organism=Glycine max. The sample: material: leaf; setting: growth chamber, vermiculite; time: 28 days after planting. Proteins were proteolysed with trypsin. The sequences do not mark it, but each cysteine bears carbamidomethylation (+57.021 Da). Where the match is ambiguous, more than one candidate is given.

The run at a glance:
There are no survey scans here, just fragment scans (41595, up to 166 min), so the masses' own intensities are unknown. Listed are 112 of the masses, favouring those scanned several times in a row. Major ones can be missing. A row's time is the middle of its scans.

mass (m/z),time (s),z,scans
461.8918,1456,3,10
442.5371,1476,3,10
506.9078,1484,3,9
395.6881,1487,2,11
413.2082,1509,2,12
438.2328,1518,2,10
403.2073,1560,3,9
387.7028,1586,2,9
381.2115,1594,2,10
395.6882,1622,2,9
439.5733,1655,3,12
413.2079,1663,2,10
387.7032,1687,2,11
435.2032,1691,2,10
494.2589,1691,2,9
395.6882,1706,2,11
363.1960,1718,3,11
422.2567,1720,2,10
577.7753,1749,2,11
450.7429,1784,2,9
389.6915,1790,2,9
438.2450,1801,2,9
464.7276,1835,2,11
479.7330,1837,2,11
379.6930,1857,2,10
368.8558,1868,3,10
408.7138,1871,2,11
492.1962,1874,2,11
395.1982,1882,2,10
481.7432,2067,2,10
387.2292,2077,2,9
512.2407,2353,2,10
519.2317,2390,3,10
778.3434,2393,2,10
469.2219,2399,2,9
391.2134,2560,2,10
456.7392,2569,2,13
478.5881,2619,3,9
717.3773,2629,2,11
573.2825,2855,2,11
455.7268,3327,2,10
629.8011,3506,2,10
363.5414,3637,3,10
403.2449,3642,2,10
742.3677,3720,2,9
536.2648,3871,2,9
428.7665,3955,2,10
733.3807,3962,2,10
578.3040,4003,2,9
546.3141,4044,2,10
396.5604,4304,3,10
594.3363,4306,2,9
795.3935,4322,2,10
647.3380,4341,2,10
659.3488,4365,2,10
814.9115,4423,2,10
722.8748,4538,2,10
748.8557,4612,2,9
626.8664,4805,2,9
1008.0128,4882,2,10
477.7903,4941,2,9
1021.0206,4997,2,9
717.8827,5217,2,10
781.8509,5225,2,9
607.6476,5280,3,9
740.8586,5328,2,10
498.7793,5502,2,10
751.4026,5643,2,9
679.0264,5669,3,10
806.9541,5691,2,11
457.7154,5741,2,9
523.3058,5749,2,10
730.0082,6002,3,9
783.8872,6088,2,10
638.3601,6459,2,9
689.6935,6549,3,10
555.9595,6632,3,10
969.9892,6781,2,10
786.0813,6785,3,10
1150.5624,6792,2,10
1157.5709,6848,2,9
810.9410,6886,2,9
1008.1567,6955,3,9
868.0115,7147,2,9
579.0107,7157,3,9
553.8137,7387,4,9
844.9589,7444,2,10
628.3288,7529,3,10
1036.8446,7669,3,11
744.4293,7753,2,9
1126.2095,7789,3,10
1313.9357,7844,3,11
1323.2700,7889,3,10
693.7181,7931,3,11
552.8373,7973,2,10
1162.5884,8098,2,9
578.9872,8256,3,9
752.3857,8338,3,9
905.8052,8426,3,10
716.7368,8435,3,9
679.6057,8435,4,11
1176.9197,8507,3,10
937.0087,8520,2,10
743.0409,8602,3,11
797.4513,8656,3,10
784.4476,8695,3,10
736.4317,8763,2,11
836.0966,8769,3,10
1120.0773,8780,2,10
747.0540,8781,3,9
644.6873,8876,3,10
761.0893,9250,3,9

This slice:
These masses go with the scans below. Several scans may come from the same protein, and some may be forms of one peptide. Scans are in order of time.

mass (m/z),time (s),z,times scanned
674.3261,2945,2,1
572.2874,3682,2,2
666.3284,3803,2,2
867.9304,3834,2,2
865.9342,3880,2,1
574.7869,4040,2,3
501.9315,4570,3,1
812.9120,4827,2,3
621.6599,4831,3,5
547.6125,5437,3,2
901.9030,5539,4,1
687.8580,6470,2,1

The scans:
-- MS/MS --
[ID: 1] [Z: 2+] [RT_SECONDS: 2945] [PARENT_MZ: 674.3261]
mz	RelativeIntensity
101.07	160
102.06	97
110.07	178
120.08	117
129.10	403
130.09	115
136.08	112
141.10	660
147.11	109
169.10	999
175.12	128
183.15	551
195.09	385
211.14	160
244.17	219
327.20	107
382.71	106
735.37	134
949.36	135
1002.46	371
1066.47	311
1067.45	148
First choice: APISEDAATTM(+15.99)PK, probability 90%
Identified fragments: y1 = 147.11, y2 = 244.17, y7 = 735.37, y10 = 1066.47, b2 = 169.10, y1-H2O = 129.10, y1-NH3 = 130.09, y3-CH4SO = 327.20, a2 = 141.10, int PI-CO = 183.15, int PI = 211.14, imm E = 102.06

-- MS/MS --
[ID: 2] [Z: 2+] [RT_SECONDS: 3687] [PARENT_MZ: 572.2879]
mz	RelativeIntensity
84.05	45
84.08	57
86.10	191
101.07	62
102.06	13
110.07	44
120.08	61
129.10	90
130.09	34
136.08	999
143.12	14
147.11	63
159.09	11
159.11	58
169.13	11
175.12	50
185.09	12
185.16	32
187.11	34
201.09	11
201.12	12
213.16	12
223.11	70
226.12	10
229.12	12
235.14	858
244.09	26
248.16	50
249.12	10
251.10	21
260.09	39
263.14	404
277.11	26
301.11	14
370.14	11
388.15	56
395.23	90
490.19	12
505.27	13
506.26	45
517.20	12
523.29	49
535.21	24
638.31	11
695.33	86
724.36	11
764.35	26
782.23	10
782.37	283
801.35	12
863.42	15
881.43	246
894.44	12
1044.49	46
First choice: VYVSGDQFTK, probability 99%
Identified fragments: y1 = 147.11, y2 = 248.16, y3 = 395.23, y4 = 523.29, y5 = 638.31, y6 = 695.33, y7 = 782.37, y8 = 881.43, y9 = 1044.49, b2 = 263.14, b5 = 506.26, y1-H2O = 129.10, y1-NH3 = 130.09, y4-H2O = 505.27, y7-H2O = 764.35, y8-H2O = 863.42, a2 = 235.14, int VS-CO = 159.11, int VS = 187.11, int DQ = 244.09, int FT = 249.12, int SGD = 260.09, int GDQ = 301.11, int SGDQ = 388.15, imm Q-NH3 = 84.05, imm K-NH3 = 84.08, imm Q = 101.07, imm F = 120.08, imm Y = 136.08

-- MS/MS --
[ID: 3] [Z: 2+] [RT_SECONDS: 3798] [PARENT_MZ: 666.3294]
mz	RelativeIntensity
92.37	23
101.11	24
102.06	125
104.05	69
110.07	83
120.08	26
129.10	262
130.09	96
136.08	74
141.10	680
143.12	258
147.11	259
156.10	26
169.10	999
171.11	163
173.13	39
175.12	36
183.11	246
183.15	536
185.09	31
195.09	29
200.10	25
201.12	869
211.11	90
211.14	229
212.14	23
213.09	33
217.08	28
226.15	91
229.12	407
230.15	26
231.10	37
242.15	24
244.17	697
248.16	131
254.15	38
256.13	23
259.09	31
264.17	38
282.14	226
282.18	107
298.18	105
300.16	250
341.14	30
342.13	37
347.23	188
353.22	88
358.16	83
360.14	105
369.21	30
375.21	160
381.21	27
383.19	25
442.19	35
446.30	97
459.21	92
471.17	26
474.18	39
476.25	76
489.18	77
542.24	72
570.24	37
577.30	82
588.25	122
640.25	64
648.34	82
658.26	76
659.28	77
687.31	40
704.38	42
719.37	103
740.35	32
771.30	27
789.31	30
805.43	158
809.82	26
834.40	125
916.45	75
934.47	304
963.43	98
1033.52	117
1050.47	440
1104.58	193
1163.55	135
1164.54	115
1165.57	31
Compared with scan 1, the neutral mass is about 15.99 Da lighter. The peaks in common include scan 1's b2, y1 and y2. Moved by the same mass: that scan's y7 to 719.37, y10 to 1050.47.
First choice: APISEDAATTMPK, probability 99%
Identified fragments: y1 = 147.11, y2 = 244.17, y3 = 375.21, y4 = 476.25, y5 = 577.30, y6 = 648.34, y7 = 719.37, y8 = 834.40, y9 = 963.43, y10 = 1050.47, y11 = 1163.55, b2 = 169.10, b3 = 282.18, b4 = 369.21, y1-H2O = 129.10, y1-NH3 = 130.09, y2-H2O = 226.15, b3-H2O = 264.17, a2 = 141.10, int PIS = 298.18, int PISED = 542.24, imm K = 101.11, imm E = 102.06, imm M = 104.05

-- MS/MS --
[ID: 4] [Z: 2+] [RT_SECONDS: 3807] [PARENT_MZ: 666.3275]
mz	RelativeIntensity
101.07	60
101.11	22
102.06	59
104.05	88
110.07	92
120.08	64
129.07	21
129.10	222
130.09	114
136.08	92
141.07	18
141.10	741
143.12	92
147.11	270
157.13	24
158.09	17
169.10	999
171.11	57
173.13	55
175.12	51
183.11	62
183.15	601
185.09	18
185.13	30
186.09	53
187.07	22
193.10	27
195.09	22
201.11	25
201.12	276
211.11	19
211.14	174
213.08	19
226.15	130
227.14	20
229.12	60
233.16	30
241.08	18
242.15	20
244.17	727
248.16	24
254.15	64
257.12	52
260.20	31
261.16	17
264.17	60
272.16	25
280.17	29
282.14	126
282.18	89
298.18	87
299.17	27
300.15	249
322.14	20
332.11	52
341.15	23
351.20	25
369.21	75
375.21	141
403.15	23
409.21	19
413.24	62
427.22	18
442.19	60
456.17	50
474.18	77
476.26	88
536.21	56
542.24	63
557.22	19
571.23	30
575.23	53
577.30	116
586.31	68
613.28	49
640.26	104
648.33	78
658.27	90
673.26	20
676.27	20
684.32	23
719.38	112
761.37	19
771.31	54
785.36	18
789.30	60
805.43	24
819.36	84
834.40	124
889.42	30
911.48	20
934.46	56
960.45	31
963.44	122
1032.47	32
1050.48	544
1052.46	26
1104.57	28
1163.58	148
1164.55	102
Same precursor as scan 3 and at about the same time. Shared peaks include that scan's y4, y5, y6, y7, y8, y9, y10 and y11.
First choice: APISEDAATTMPK, probability 99%
Identified fragments: y1 = 147.11, y2 = 244.17, y3 = 375.21, y4 = 476.26, y5 = 577.30, y6 = 648.33, y7 = 719.38, y8 = 834.40, y9 = 963.44, y10 = 1050.48, y11 = 1163.58, b2 = 169.10, b3 = 282.18, b4 = 369.21, b6 = 613.28, b7 = 684.32, y1-H2O = 129.10, y1-NH3 = 130.09, y2-H2O = 226.15, y2-NH3 = 227.14, y10-H2O = 1032.47, b3-H2O = 264.17, b4-H2O = 351.20, a2 = 141.10, int IS-CO = 173.13, int IS-H2O = 183.11, int PI-CO = 183.15, int DA = 187.07, int IS = 201.12, int PI = 211.14, int PIS-H2O = 280.17, int PIS = 298.18, int SED = 332.11, int SEDA = 403.15, int PISE = 427.22, imm K = 101.11, imm E = 102.06, imm M = 104.05

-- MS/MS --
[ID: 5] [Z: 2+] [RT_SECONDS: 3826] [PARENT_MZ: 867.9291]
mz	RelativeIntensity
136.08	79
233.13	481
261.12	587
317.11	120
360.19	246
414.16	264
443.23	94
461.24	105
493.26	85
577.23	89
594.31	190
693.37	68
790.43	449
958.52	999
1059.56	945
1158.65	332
First choice: DSNPYVTPAPVTASSTK, probability 99%
Identified fragments: y5 = 493.26, y6 = 594.31, y7 = 693.37, y8 = 790.43, y10 = 958.52, y11 = 1059.56, y12 = 1158.65, b3 = 317.11, b4 = 414.16, b5 = 577.23, int PY-CO = 233.13, int PY = 261.12, int PYV = 360.19, int PYVT = 461.24, imm Y = 136.08

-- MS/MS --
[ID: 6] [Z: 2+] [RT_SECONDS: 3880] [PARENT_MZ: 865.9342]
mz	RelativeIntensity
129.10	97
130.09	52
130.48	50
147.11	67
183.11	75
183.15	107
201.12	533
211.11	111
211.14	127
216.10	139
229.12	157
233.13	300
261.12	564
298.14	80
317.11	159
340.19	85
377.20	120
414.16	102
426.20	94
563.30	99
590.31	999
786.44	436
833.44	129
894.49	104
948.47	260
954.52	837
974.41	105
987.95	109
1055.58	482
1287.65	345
First choice: DSNPYVTPAPVPASSTK, probability 90%
Identified fragments: y1 = 147.11, y6 = 590.31, y8 = 786.44, y10 = 954.52, y11 = 1055.58, b3 = 317.11, b4 = 414.16, y1-H2O = 129.10, y1-NH3 = 130.09, int VT-H2O = 183.11, int VT = 201.12, int PY-CO = 233.13, int PY = 261.12

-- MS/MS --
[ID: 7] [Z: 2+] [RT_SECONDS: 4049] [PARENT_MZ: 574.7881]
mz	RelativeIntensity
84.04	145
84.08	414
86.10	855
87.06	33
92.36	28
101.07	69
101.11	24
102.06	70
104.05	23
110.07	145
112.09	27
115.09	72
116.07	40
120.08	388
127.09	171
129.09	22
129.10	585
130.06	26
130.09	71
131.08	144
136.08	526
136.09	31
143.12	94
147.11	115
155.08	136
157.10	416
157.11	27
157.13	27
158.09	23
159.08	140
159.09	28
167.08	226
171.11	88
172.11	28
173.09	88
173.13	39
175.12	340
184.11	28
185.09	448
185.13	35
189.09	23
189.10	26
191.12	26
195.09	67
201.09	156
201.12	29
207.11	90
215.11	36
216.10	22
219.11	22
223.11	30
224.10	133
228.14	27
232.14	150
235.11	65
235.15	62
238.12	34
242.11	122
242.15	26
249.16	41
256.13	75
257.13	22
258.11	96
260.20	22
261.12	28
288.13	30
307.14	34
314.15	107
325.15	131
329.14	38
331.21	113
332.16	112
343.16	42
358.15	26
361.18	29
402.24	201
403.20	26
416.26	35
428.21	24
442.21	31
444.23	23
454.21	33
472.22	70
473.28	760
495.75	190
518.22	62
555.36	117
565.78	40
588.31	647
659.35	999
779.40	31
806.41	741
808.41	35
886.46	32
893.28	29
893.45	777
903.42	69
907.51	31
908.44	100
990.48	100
First choice: TGPSFADAAVGR, probability 99%
Identified fragments: y1 = 175.12, y2 = 232.14, y3 = 331.21, y4 = 402.24, y5 = 473.28, y6 = 588.31, y7 = 659.35, y8 = 806.41, y9 = 893.45, y10^2 = 495.75, b2 = 159.08, b3 = 256.13, b4 = 343.16, y1-H2O = 157.11, y1-NH3 = 158.09, y2-NH3 = 215.11, b3-H2O = 238.12, b4-H2O = 325.15, b5-H2O = 472.22, a2 = 131.08, a3 = 228.14, prec-H2O^2 = 565.78, int GP-CO = 127.09, int VG-CO = 129.10, int AV-CO = 143.12, int GP = 155.08, int VG = 157.10, int PS-H2O = 167.08, int AV = 171.11, int PS = 185.09, int FA-CO = 191.12, int SF-CO = 207.11, int FA = 219.11, int GPS-H2O = 224.10, int SF = 235.11, int GPS = 242.11, int AAV = 242.15, int ADA = 258.11, int PSF-H2O = 314.15, int ADAA = 329.14, int PSF = 332.16, int PSFA = 403.20, int PSFAD = 518.22, imm R-NH3 = 112.09, imm F = 120.08

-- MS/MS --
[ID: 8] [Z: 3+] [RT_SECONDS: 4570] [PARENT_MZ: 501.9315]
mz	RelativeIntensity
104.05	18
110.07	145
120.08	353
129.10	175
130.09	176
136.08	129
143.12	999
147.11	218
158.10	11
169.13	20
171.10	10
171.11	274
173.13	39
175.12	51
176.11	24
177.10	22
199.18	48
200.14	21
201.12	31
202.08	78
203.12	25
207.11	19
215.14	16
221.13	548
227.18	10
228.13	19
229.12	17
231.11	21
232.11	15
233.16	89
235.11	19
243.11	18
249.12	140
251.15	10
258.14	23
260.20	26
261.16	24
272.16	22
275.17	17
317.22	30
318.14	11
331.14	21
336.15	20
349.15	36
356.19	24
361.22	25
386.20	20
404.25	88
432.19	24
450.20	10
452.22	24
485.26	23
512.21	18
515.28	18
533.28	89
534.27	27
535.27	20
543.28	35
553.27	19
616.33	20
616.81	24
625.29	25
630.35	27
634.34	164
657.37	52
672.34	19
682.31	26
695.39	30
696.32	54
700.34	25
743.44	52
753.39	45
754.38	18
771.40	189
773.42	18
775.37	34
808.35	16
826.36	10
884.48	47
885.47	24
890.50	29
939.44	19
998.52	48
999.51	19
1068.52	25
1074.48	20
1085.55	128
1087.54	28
First choice: AVTFSNLHTESGLK, probability 99%
Identified fragments: y1 = 147.11, y2 = 260.20, y3 = 317.22, y4 = 404.25, y6 = 634.34, y7 = 771.40, y7^2 = 386.20, y8 = 884.48, y9 = 998.52, y10 = 1085.55, y10^2 = 543.28, y11^2 = 616.81, b2 = 171.11, b3 = 272.16, y1-H2O = 129.10, y1-NH3 = 130.09, y5-H2O = 515.28, y5-H2O^2 = 258.14, y6-H2O = 616.33, y7-H2O = 753.39, y10-H2O^2 = 534.27, a2 = 143.12, int VT-CO = 173.13, int NL-CO = 200.14, int VT = 201.12, int SN = 202.08, int FS-CO = 207.11, int TF-CO = 221.13, int NL = 228.13, int TF-H2O = 231.11, int FS = 235.11, int TF = 249.12, int LH = 251.15, int TFS-H2O = 318.14, int FSN-H2O = 331.14, int TFS = 336.15, int FSN = 349.15, int TFSN = 450.20, int SNLH = 452.22, imm H = 110.07, imm F = 120.08

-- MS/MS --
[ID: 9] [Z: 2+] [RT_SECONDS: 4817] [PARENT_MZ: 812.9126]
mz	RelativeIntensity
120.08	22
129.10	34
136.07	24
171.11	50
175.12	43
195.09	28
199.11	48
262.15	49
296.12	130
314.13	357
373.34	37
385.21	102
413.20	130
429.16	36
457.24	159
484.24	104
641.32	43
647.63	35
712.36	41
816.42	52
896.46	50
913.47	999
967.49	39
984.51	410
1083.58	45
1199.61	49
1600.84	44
First choice: LDPTDVAPPLNTESR, probability 90%
Identified fragments: y1 = 175.12, y2 = 262.15, y7 = 816.42, y8 = 913.47, y8^2 = 457.24, y9 = 984.51, y10 = 1083.58, b6 = 641.32, b7 = 712.36, y8-NH3 = 896.46, y9-NH3 = 967.49, y9-NH3^2 = 484.24, int VA = 171.11, int PT = 199.11, int DPT-H2O = 296.12, int DPT = 314.13, int PTDV = 413.20, int DPTD = 429.16

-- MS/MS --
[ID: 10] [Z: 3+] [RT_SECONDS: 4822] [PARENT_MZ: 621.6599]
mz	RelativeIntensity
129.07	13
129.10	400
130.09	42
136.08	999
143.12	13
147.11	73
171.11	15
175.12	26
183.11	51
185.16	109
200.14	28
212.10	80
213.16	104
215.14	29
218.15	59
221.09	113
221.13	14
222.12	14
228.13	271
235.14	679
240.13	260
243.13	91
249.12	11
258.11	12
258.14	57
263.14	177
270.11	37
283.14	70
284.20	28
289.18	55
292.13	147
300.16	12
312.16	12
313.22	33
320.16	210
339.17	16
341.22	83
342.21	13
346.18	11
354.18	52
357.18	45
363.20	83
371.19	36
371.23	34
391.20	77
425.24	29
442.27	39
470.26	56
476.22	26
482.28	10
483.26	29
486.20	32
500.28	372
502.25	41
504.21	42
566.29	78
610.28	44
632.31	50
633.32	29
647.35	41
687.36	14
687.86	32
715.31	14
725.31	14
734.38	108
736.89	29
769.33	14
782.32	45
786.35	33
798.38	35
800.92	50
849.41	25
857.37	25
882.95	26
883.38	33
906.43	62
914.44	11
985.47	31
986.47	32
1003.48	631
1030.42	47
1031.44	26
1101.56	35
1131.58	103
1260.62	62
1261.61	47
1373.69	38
First choice: VYGAVLEKPGDSFPNAAK, probability 99%
Identified fragments: y1 = 147.11, y2 = 218.15, y3 = 289.18, y5 = 500.28, y6 = 647.35, y7 = 734.38, y8 = 849.41, y9 = 906.43, y10 = 1003.48, y10^2 = 502.25, y11 = 1131.58, y11^2 = 566.29, y12 = 1260.62, y13 = 1373.69, y13^2 = 687.36, y14^2 = 736.89, y16^2 = 800.92, b2 = 263.14, b3 = 320.16, b4 = 391.20, y1-H2O = 129.10, y1-NH3 = 130.09, y2-H2O = 200.14, y5-NH3 = 483.26, y10-H2O = 985.47, a2 = 235.14, a4 = 363.20, int GA = 129.07, int AV-CO = 143.12, int AV = 171.11, int VL-CO = 185.16, int PN = 212.10, int VL = 213.16, int LE-CO = 215.14, int YG = 221.09, int GAV = 228.13, int EK-H2O = 240.13, int LE = 243.13, int EK = 258.14, int PGD = 270.11, int PNA = 283.14, int AVL = 284.20, int YGA = 292.13, int GAVL = 341.22, int PNAA = 354.18, int LEK = 371.23, int PGDSF = 504.21, imm Y = 136.08, y10-H2O isotope = 986.47

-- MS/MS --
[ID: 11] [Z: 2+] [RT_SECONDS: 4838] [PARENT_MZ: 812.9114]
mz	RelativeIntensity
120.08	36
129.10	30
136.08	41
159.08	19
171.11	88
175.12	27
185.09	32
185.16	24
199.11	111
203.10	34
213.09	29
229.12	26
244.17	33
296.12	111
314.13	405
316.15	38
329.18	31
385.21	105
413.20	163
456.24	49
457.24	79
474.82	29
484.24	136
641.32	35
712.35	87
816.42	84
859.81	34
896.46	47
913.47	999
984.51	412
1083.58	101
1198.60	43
Same precursor as scan 9 and at about the same time. Recurring here: scan 9's b6, b7, y1, y7, y8, y8^2, y9 and y10.
First choice: LDPTDVAPPLNTESR, probability 99%
Identified fragments: y1 = 175.12, y7 = 816.42, y8 = 913.47, y8^2 = 457.24, y9 = 984.51, y10 = 1083.58, y11 = 1198.60, b2 = 229.12, b6 = 641.32, b7 = 712.35, y9-NH3^2 = 484.24, int VA = 171.11, int DP-CO = 185.09, int PT = 199.11, int DP = 213.09, int DPT-H2O = 296.12, int DPT = 314.13, int TDV = 316.15, int LNT = 329.18, int PTDV = 413.20

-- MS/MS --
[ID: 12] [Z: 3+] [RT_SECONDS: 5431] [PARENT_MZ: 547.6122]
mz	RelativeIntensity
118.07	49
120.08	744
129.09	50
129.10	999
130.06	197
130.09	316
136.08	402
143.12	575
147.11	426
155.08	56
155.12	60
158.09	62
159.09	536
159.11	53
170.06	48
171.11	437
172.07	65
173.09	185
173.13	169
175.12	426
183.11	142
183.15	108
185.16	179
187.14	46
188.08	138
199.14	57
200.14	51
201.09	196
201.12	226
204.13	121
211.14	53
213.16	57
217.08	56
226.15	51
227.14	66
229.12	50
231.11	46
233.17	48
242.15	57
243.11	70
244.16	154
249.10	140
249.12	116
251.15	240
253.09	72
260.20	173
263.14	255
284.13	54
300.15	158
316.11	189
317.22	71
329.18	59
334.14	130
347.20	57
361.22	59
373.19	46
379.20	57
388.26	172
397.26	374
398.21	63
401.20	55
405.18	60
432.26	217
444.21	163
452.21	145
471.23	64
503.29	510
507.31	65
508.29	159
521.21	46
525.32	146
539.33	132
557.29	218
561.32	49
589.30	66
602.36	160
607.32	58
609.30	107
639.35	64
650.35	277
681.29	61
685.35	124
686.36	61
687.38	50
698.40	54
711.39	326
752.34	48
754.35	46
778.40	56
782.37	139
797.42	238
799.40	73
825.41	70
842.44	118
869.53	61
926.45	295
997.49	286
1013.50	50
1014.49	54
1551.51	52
First choice: KAEDLAGNMWQHLK, probability 99%
Identified fragments: y1 = 147.11, y2 = 260.20, y3 = 397.26, y4 = 525.32, y5 = 711.39, y6 = 842.44, y8 = 1013.50, b2 = 200.14, b3 = 329.18, b4 = 444.21, b5 = 557.29, b7 = 685.35, b8 = 799.40, y1-H2O = 129.10, y1-NH3 = 130.09, y4-H2O = 507.31, y4-NH3 = 508.29, y6-NH3 = 825.41, b2-NH3 = 183.11, b8-NH3 = 782.37, int LAG = 242.15, int AGN = 243.11, int DLA = 300.15, int AED = 316.11, int WQH = 452.21, imm W = 159.09, y8 isotope = 1014.49

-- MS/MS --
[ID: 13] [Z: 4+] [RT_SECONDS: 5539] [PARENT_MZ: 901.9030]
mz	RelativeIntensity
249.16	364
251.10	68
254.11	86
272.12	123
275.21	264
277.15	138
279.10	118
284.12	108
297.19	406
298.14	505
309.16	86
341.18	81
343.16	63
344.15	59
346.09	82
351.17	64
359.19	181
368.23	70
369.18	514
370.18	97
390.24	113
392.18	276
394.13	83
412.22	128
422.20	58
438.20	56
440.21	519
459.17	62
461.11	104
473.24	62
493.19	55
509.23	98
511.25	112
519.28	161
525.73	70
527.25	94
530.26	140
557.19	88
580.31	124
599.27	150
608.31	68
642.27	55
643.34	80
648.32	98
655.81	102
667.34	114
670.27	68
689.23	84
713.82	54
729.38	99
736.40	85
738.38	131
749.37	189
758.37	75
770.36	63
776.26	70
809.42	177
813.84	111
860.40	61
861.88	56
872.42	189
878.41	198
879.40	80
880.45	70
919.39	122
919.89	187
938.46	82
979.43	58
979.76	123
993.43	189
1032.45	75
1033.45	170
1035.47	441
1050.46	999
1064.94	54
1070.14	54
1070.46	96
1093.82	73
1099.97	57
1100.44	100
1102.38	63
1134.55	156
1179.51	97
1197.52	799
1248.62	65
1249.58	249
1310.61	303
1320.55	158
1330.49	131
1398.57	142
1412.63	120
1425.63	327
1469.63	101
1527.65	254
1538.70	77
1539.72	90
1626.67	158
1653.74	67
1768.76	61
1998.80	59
First choice: ASAPAEAAPAKPDASAAEDDDDLDLFGDETEEDKK, probability 99%
Identified fragments: y2 = 275.21, y3 = 390.24, y4 = 519.28, y5 = 648.32, y6 = 749.37, y7 = 878.41, y8 = 993.43, y9 = 1050.46, y9^2 = 525.73, y10 = 1197.52, y10^2 = 599.27, y11 = 1310.61, y11^2 = 655.81, y12 = 1425.63, y13 = 1538.70, y14 = 1653.74, y15 = 1768.76, y17 = 1998.80, y19^2 = 1099.97, y24^2 = 1320.55, y27^3 = 979.43, b6 = 527.25, b14 = 1248.62, y7-H2O = 860.40, y9-H2O = 1032.45, y9-NH3 = 1033.45, y10-H2O = 1179.51, b4-H2O = 309.16, b6-H2O = 509.23, int AEA-H2O = 254.11, int AEA = 272.12, int PDA = 284.12, int PAK = 297.19, int PAE = 298.14, int KPD = 341.18, int AEAA = 343.16, int DDL = 344.15, int DDD = 346.09, int APAK = 368.23, int APAE = 369.18, int AKPD = 412.22, int PAEAA = 440.21, int DDDL = 459.17, int DDDD = 461.11, int PAKPDA = 580.31, y27^3 isotope = 979.76, y13 isotope = 1539.72
Probable second peptide in the scan: IYDYDVYNDLGNPDK [z=2] - b2 = 277.15, y3 = 359.19, b3 = 392.18, y4 = 473.24, y5 = 530.26, y6 = 643.34, b5 = 670.27, y7 = 758.37, y9 = 1035.47, y11 = 1249.58, y12 = 1412.63, y13 = 1527.65

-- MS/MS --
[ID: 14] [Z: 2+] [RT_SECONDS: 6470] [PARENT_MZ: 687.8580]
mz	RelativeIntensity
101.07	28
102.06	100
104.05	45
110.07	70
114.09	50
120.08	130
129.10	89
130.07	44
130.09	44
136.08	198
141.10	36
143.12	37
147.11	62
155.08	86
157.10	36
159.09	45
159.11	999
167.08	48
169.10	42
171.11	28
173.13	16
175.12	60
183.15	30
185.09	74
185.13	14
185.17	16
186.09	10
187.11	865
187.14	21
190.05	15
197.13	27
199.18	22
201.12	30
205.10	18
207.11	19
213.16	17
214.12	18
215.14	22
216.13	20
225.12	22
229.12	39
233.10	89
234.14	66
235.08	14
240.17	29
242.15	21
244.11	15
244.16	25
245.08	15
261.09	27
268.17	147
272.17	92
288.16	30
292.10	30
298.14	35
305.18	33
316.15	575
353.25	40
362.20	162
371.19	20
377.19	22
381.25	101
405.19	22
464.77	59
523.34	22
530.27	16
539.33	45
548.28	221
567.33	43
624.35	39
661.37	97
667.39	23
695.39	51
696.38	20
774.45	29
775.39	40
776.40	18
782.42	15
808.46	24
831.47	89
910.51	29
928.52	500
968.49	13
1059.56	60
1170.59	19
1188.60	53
First choice: SVEMPGLLWGASK, probability 99%
Identified fragments: y1 = 147.11, y2 = 234.14, y3 = 305.18, y4 = 362.20, y5 = 548.28, y6 = 661.37, y7 = 774.45, y8 = 831.47, y9 = 928.52, y9^2 = 464.77, y10 = 1059.56, y11 = 1188.60, b2 = 187.11, b3 = 316.15, y1-H2O = 129.10, y1-NH3 = 130.09, y2-H2O = 216.13, y5-H2O = 530.27, y9-H2O = 910.51, y11-H2O = 1170.59, b2-H2O = 169.10, b3-H2O = 298.14, a2 = 159.11, a3 = 288.16, int GL-CO = 143.12, int PG = 155.08, int GL = 171.11, int VE-CO = 201.12, int VE = 229.12, int EM-CO = 233.10, int WG = 244.11, int EM = 261.09, int PGL = 268.17, int PGLL = 381.25, int PGLLW = 567.33, int PGLLWG = 624.35, imm E = 102.06, imm M = 104.05, imm W = 159.09

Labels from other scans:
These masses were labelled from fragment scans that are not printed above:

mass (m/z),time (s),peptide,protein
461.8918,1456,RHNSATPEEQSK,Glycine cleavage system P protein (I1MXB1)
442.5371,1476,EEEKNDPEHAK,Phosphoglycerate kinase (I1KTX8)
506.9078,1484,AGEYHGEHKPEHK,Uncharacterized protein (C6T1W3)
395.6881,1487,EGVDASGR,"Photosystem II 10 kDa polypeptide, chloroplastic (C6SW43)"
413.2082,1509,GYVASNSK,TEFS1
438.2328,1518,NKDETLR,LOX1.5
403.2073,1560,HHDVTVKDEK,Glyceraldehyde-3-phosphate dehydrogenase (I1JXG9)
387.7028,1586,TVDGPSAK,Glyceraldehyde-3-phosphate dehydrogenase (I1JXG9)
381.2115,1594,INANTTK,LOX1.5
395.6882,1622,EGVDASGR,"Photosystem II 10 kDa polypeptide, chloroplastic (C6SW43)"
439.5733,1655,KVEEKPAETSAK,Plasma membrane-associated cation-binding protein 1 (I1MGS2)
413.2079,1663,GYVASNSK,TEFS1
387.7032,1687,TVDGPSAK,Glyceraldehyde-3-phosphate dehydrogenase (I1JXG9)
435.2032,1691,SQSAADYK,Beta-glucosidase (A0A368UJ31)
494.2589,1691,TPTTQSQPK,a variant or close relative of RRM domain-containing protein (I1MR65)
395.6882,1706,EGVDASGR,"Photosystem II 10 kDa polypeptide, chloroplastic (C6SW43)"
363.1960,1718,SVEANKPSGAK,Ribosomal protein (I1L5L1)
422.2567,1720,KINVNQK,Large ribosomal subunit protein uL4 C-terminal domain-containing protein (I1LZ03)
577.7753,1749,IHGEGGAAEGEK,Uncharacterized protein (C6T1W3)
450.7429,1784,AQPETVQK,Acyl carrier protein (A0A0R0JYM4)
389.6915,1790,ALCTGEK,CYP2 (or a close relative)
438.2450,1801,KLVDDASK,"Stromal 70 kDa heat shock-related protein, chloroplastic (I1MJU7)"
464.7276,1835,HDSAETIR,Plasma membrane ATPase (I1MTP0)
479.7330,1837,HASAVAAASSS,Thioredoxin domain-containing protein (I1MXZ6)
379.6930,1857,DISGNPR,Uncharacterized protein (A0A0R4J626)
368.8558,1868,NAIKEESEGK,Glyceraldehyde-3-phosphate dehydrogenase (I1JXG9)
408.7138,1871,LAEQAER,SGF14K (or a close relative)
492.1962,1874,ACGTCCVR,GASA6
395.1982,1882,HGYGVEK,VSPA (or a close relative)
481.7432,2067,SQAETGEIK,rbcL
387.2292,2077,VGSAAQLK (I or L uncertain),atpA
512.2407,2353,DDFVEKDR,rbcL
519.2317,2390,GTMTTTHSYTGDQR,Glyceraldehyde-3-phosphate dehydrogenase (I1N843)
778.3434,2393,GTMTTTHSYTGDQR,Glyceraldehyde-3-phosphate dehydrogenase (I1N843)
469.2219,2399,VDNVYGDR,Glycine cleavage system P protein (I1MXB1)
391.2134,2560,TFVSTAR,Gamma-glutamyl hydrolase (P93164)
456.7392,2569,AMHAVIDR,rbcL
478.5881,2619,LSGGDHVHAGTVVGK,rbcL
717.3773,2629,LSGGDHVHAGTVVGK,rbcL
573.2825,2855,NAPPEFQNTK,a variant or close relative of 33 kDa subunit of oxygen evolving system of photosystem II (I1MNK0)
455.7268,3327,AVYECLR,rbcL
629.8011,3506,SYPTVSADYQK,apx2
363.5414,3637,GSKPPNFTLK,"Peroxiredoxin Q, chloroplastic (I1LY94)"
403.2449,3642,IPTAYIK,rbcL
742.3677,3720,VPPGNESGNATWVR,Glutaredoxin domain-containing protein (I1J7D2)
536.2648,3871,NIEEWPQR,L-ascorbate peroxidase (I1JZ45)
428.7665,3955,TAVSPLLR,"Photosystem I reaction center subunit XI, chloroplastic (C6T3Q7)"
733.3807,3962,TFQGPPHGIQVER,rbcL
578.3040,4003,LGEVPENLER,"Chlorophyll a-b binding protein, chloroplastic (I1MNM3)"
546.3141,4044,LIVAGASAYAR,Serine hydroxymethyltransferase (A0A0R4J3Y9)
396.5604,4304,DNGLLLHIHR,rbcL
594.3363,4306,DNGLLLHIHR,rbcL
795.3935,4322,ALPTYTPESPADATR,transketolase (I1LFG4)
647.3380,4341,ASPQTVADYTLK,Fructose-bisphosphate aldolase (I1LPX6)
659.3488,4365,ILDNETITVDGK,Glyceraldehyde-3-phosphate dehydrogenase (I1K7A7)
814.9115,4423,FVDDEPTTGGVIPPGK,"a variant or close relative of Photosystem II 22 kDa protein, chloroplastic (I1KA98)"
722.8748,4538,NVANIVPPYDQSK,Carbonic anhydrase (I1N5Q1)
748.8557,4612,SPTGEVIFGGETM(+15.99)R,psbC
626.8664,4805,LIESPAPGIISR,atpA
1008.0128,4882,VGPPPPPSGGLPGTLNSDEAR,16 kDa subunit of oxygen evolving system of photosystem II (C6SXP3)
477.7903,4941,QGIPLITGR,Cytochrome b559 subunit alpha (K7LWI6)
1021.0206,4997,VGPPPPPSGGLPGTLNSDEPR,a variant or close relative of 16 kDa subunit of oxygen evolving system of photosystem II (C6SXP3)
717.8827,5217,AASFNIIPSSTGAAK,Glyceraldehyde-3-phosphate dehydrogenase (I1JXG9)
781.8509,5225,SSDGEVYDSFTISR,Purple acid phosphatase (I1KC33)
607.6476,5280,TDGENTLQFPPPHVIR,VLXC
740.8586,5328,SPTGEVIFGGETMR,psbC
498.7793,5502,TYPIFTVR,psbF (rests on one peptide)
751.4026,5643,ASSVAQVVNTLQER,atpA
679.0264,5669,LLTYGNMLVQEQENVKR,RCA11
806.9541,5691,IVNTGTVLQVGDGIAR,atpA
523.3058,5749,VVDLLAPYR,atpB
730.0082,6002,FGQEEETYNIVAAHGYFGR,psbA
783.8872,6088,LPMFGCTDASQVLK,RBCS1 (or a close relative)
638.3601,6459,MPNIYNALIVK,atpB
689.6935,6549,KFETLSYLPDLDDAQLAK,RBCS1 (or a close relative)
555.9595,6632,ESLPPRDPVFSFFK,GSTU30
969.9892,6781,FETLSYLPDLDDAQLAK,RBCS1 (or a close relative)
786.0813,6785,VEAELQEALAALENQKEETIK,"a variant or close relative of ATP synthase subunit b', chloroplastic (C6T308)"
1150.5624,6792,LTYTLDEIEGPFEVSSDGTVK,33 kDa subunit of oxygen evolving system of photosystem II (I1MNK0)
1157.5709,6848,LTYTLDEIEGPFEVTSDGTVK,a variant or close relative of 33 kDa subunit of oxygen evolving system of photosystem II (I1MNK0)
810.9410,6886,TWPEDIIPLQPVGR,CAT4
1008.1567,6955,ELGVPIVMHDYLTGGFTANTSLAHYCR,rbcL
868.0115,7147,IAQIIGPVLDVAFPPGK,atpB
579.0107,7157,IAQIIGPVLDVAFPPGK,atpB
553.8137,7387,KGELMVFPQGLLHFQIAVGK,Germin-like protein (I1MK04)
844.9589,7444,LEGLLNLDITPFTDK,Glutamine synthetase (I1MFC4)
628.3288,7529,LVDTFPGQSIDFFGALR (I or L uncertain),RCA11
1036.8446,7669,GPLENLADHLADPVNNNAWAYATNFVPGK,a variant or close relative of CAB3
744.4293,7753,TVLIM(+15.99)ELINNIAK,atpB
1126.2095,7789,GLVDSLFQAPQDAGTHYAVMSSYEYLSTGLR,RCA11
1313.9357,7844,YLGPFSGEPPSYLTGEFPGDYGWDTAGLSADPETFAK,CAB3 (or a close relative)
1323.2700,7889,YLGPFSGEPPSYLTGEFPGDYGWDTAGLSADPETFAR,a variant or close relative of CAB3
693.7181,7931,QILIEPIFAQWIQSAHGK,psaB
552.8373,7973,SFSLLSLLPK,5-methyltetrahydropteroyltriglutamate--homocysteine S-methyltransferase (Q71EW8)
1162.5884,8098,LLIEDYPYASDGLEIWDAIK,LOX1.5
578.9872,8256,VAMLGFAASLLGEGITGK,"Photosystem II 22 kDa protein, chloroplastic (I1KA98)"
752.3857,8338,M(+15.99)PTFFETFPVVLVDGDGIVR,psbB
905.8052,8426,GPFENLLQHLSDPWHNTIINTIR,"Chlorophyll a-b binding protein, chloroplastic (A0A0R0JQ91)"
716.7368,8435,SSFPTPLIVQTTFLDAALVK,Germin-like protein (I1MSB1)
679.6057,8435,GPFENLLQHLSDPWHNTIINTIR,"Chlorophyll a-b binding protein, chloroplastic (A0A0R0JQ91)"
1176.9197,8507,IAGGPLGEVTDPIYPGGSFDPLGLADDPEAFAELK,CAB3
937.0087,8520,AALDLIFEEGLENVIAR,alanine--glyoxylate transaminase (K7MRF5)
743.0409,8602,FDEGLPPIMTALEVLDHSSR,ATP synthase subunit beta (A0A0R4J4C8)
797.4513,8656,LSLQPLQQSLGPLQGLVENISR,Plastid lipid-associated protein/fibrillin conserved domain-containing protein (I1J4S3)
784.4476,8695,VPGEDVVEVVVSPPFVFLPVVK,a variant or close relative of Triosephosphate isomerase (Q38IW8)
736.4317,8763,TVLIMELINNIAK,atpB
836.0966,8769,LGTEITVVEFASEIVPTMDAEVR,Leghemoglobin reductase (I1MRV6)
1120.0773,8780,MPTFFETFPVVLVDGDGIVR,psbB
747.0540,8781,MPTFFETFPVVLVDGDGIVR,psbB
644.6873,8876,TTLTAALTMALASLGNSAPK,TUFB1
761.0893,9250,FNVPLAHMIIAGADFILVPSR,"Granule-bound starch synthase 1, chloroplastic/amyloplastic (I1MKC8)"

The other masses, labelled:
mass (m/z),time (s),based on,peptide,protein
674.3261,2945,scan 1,APISEDAATTM(+15.99)PK,GRAM domain-containing protein (I1JV52)
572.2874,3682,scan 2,VYVSGDQFTK,Translation elongation factor EF1B beta/delta subunit guanine nucleotide exchange domain-containing protein (I1LWB8)
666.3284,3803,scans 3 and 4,APISEDAATTMPK,GRAM domain-containing protein (I1JV52)
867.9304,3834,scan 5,DSNPYVTPAPVTASSTK,a variant or close relative of GRAM domain-containing protein (I1JV52)
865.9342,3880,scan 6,DSNPYVTPAPVPASSTK,GRAM domain-containing protein (I1JV52)
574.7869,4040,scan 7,TGPSFADAAVGR,GRAM domain-containing protein (I1JV52)
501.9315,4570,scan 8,AVTFSNLHTESGLK,Translation elongation factor EF1B beta/delta subunit guanine nucleotide exchange domain-containing protein (I1LWB8)
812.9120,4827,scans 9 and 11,LDPTDVAPPLNTESR,GRAM domain-containing protein (I1JV52)
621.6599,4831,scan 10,VYGAVLEKPGDSFPNAAK,Translation elongation factor EF1B beta/delta subunit guanine nucleotide exchange domain-containing protein (I1LWB8)
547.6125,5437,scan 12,KAEDLAGNMWQHLK,GRAM domain-containing protein (I1JV52)
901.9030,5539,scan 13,ASAPAEAAPAKPDASAAEDDDDLDLFGDETEEDKK,Translation elongation factor EF1B beta/delta subunit guanine nucleotide exchange domain-containing protein (I1LWB8)
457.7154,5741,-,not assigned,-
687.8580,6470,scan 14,SVEMPGLLWGASK,Translation elongation factor EF1B beta/delta subunit guanine nucleotide exchange domain-containing protein (I1LWB8)

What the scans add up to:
- Scans 1, 3, 4, 5, 6, 7, 9, 11 and 12: 6 peptides of GRAM domain-containing protein (LOC100794961, I1JV52) or of its close relatives.
- Scans 2, 8, 10, 13 and 14: 5 peptides of Translation elongation factor EF1B beta/delta subunit guanine nucleotide exchange domain-containing protein (GLYMA_13G073200, I1LWB8). These scans cover residues 2-15, 25-34, 39-56, 82-116 and 160-172 of its 224 residues.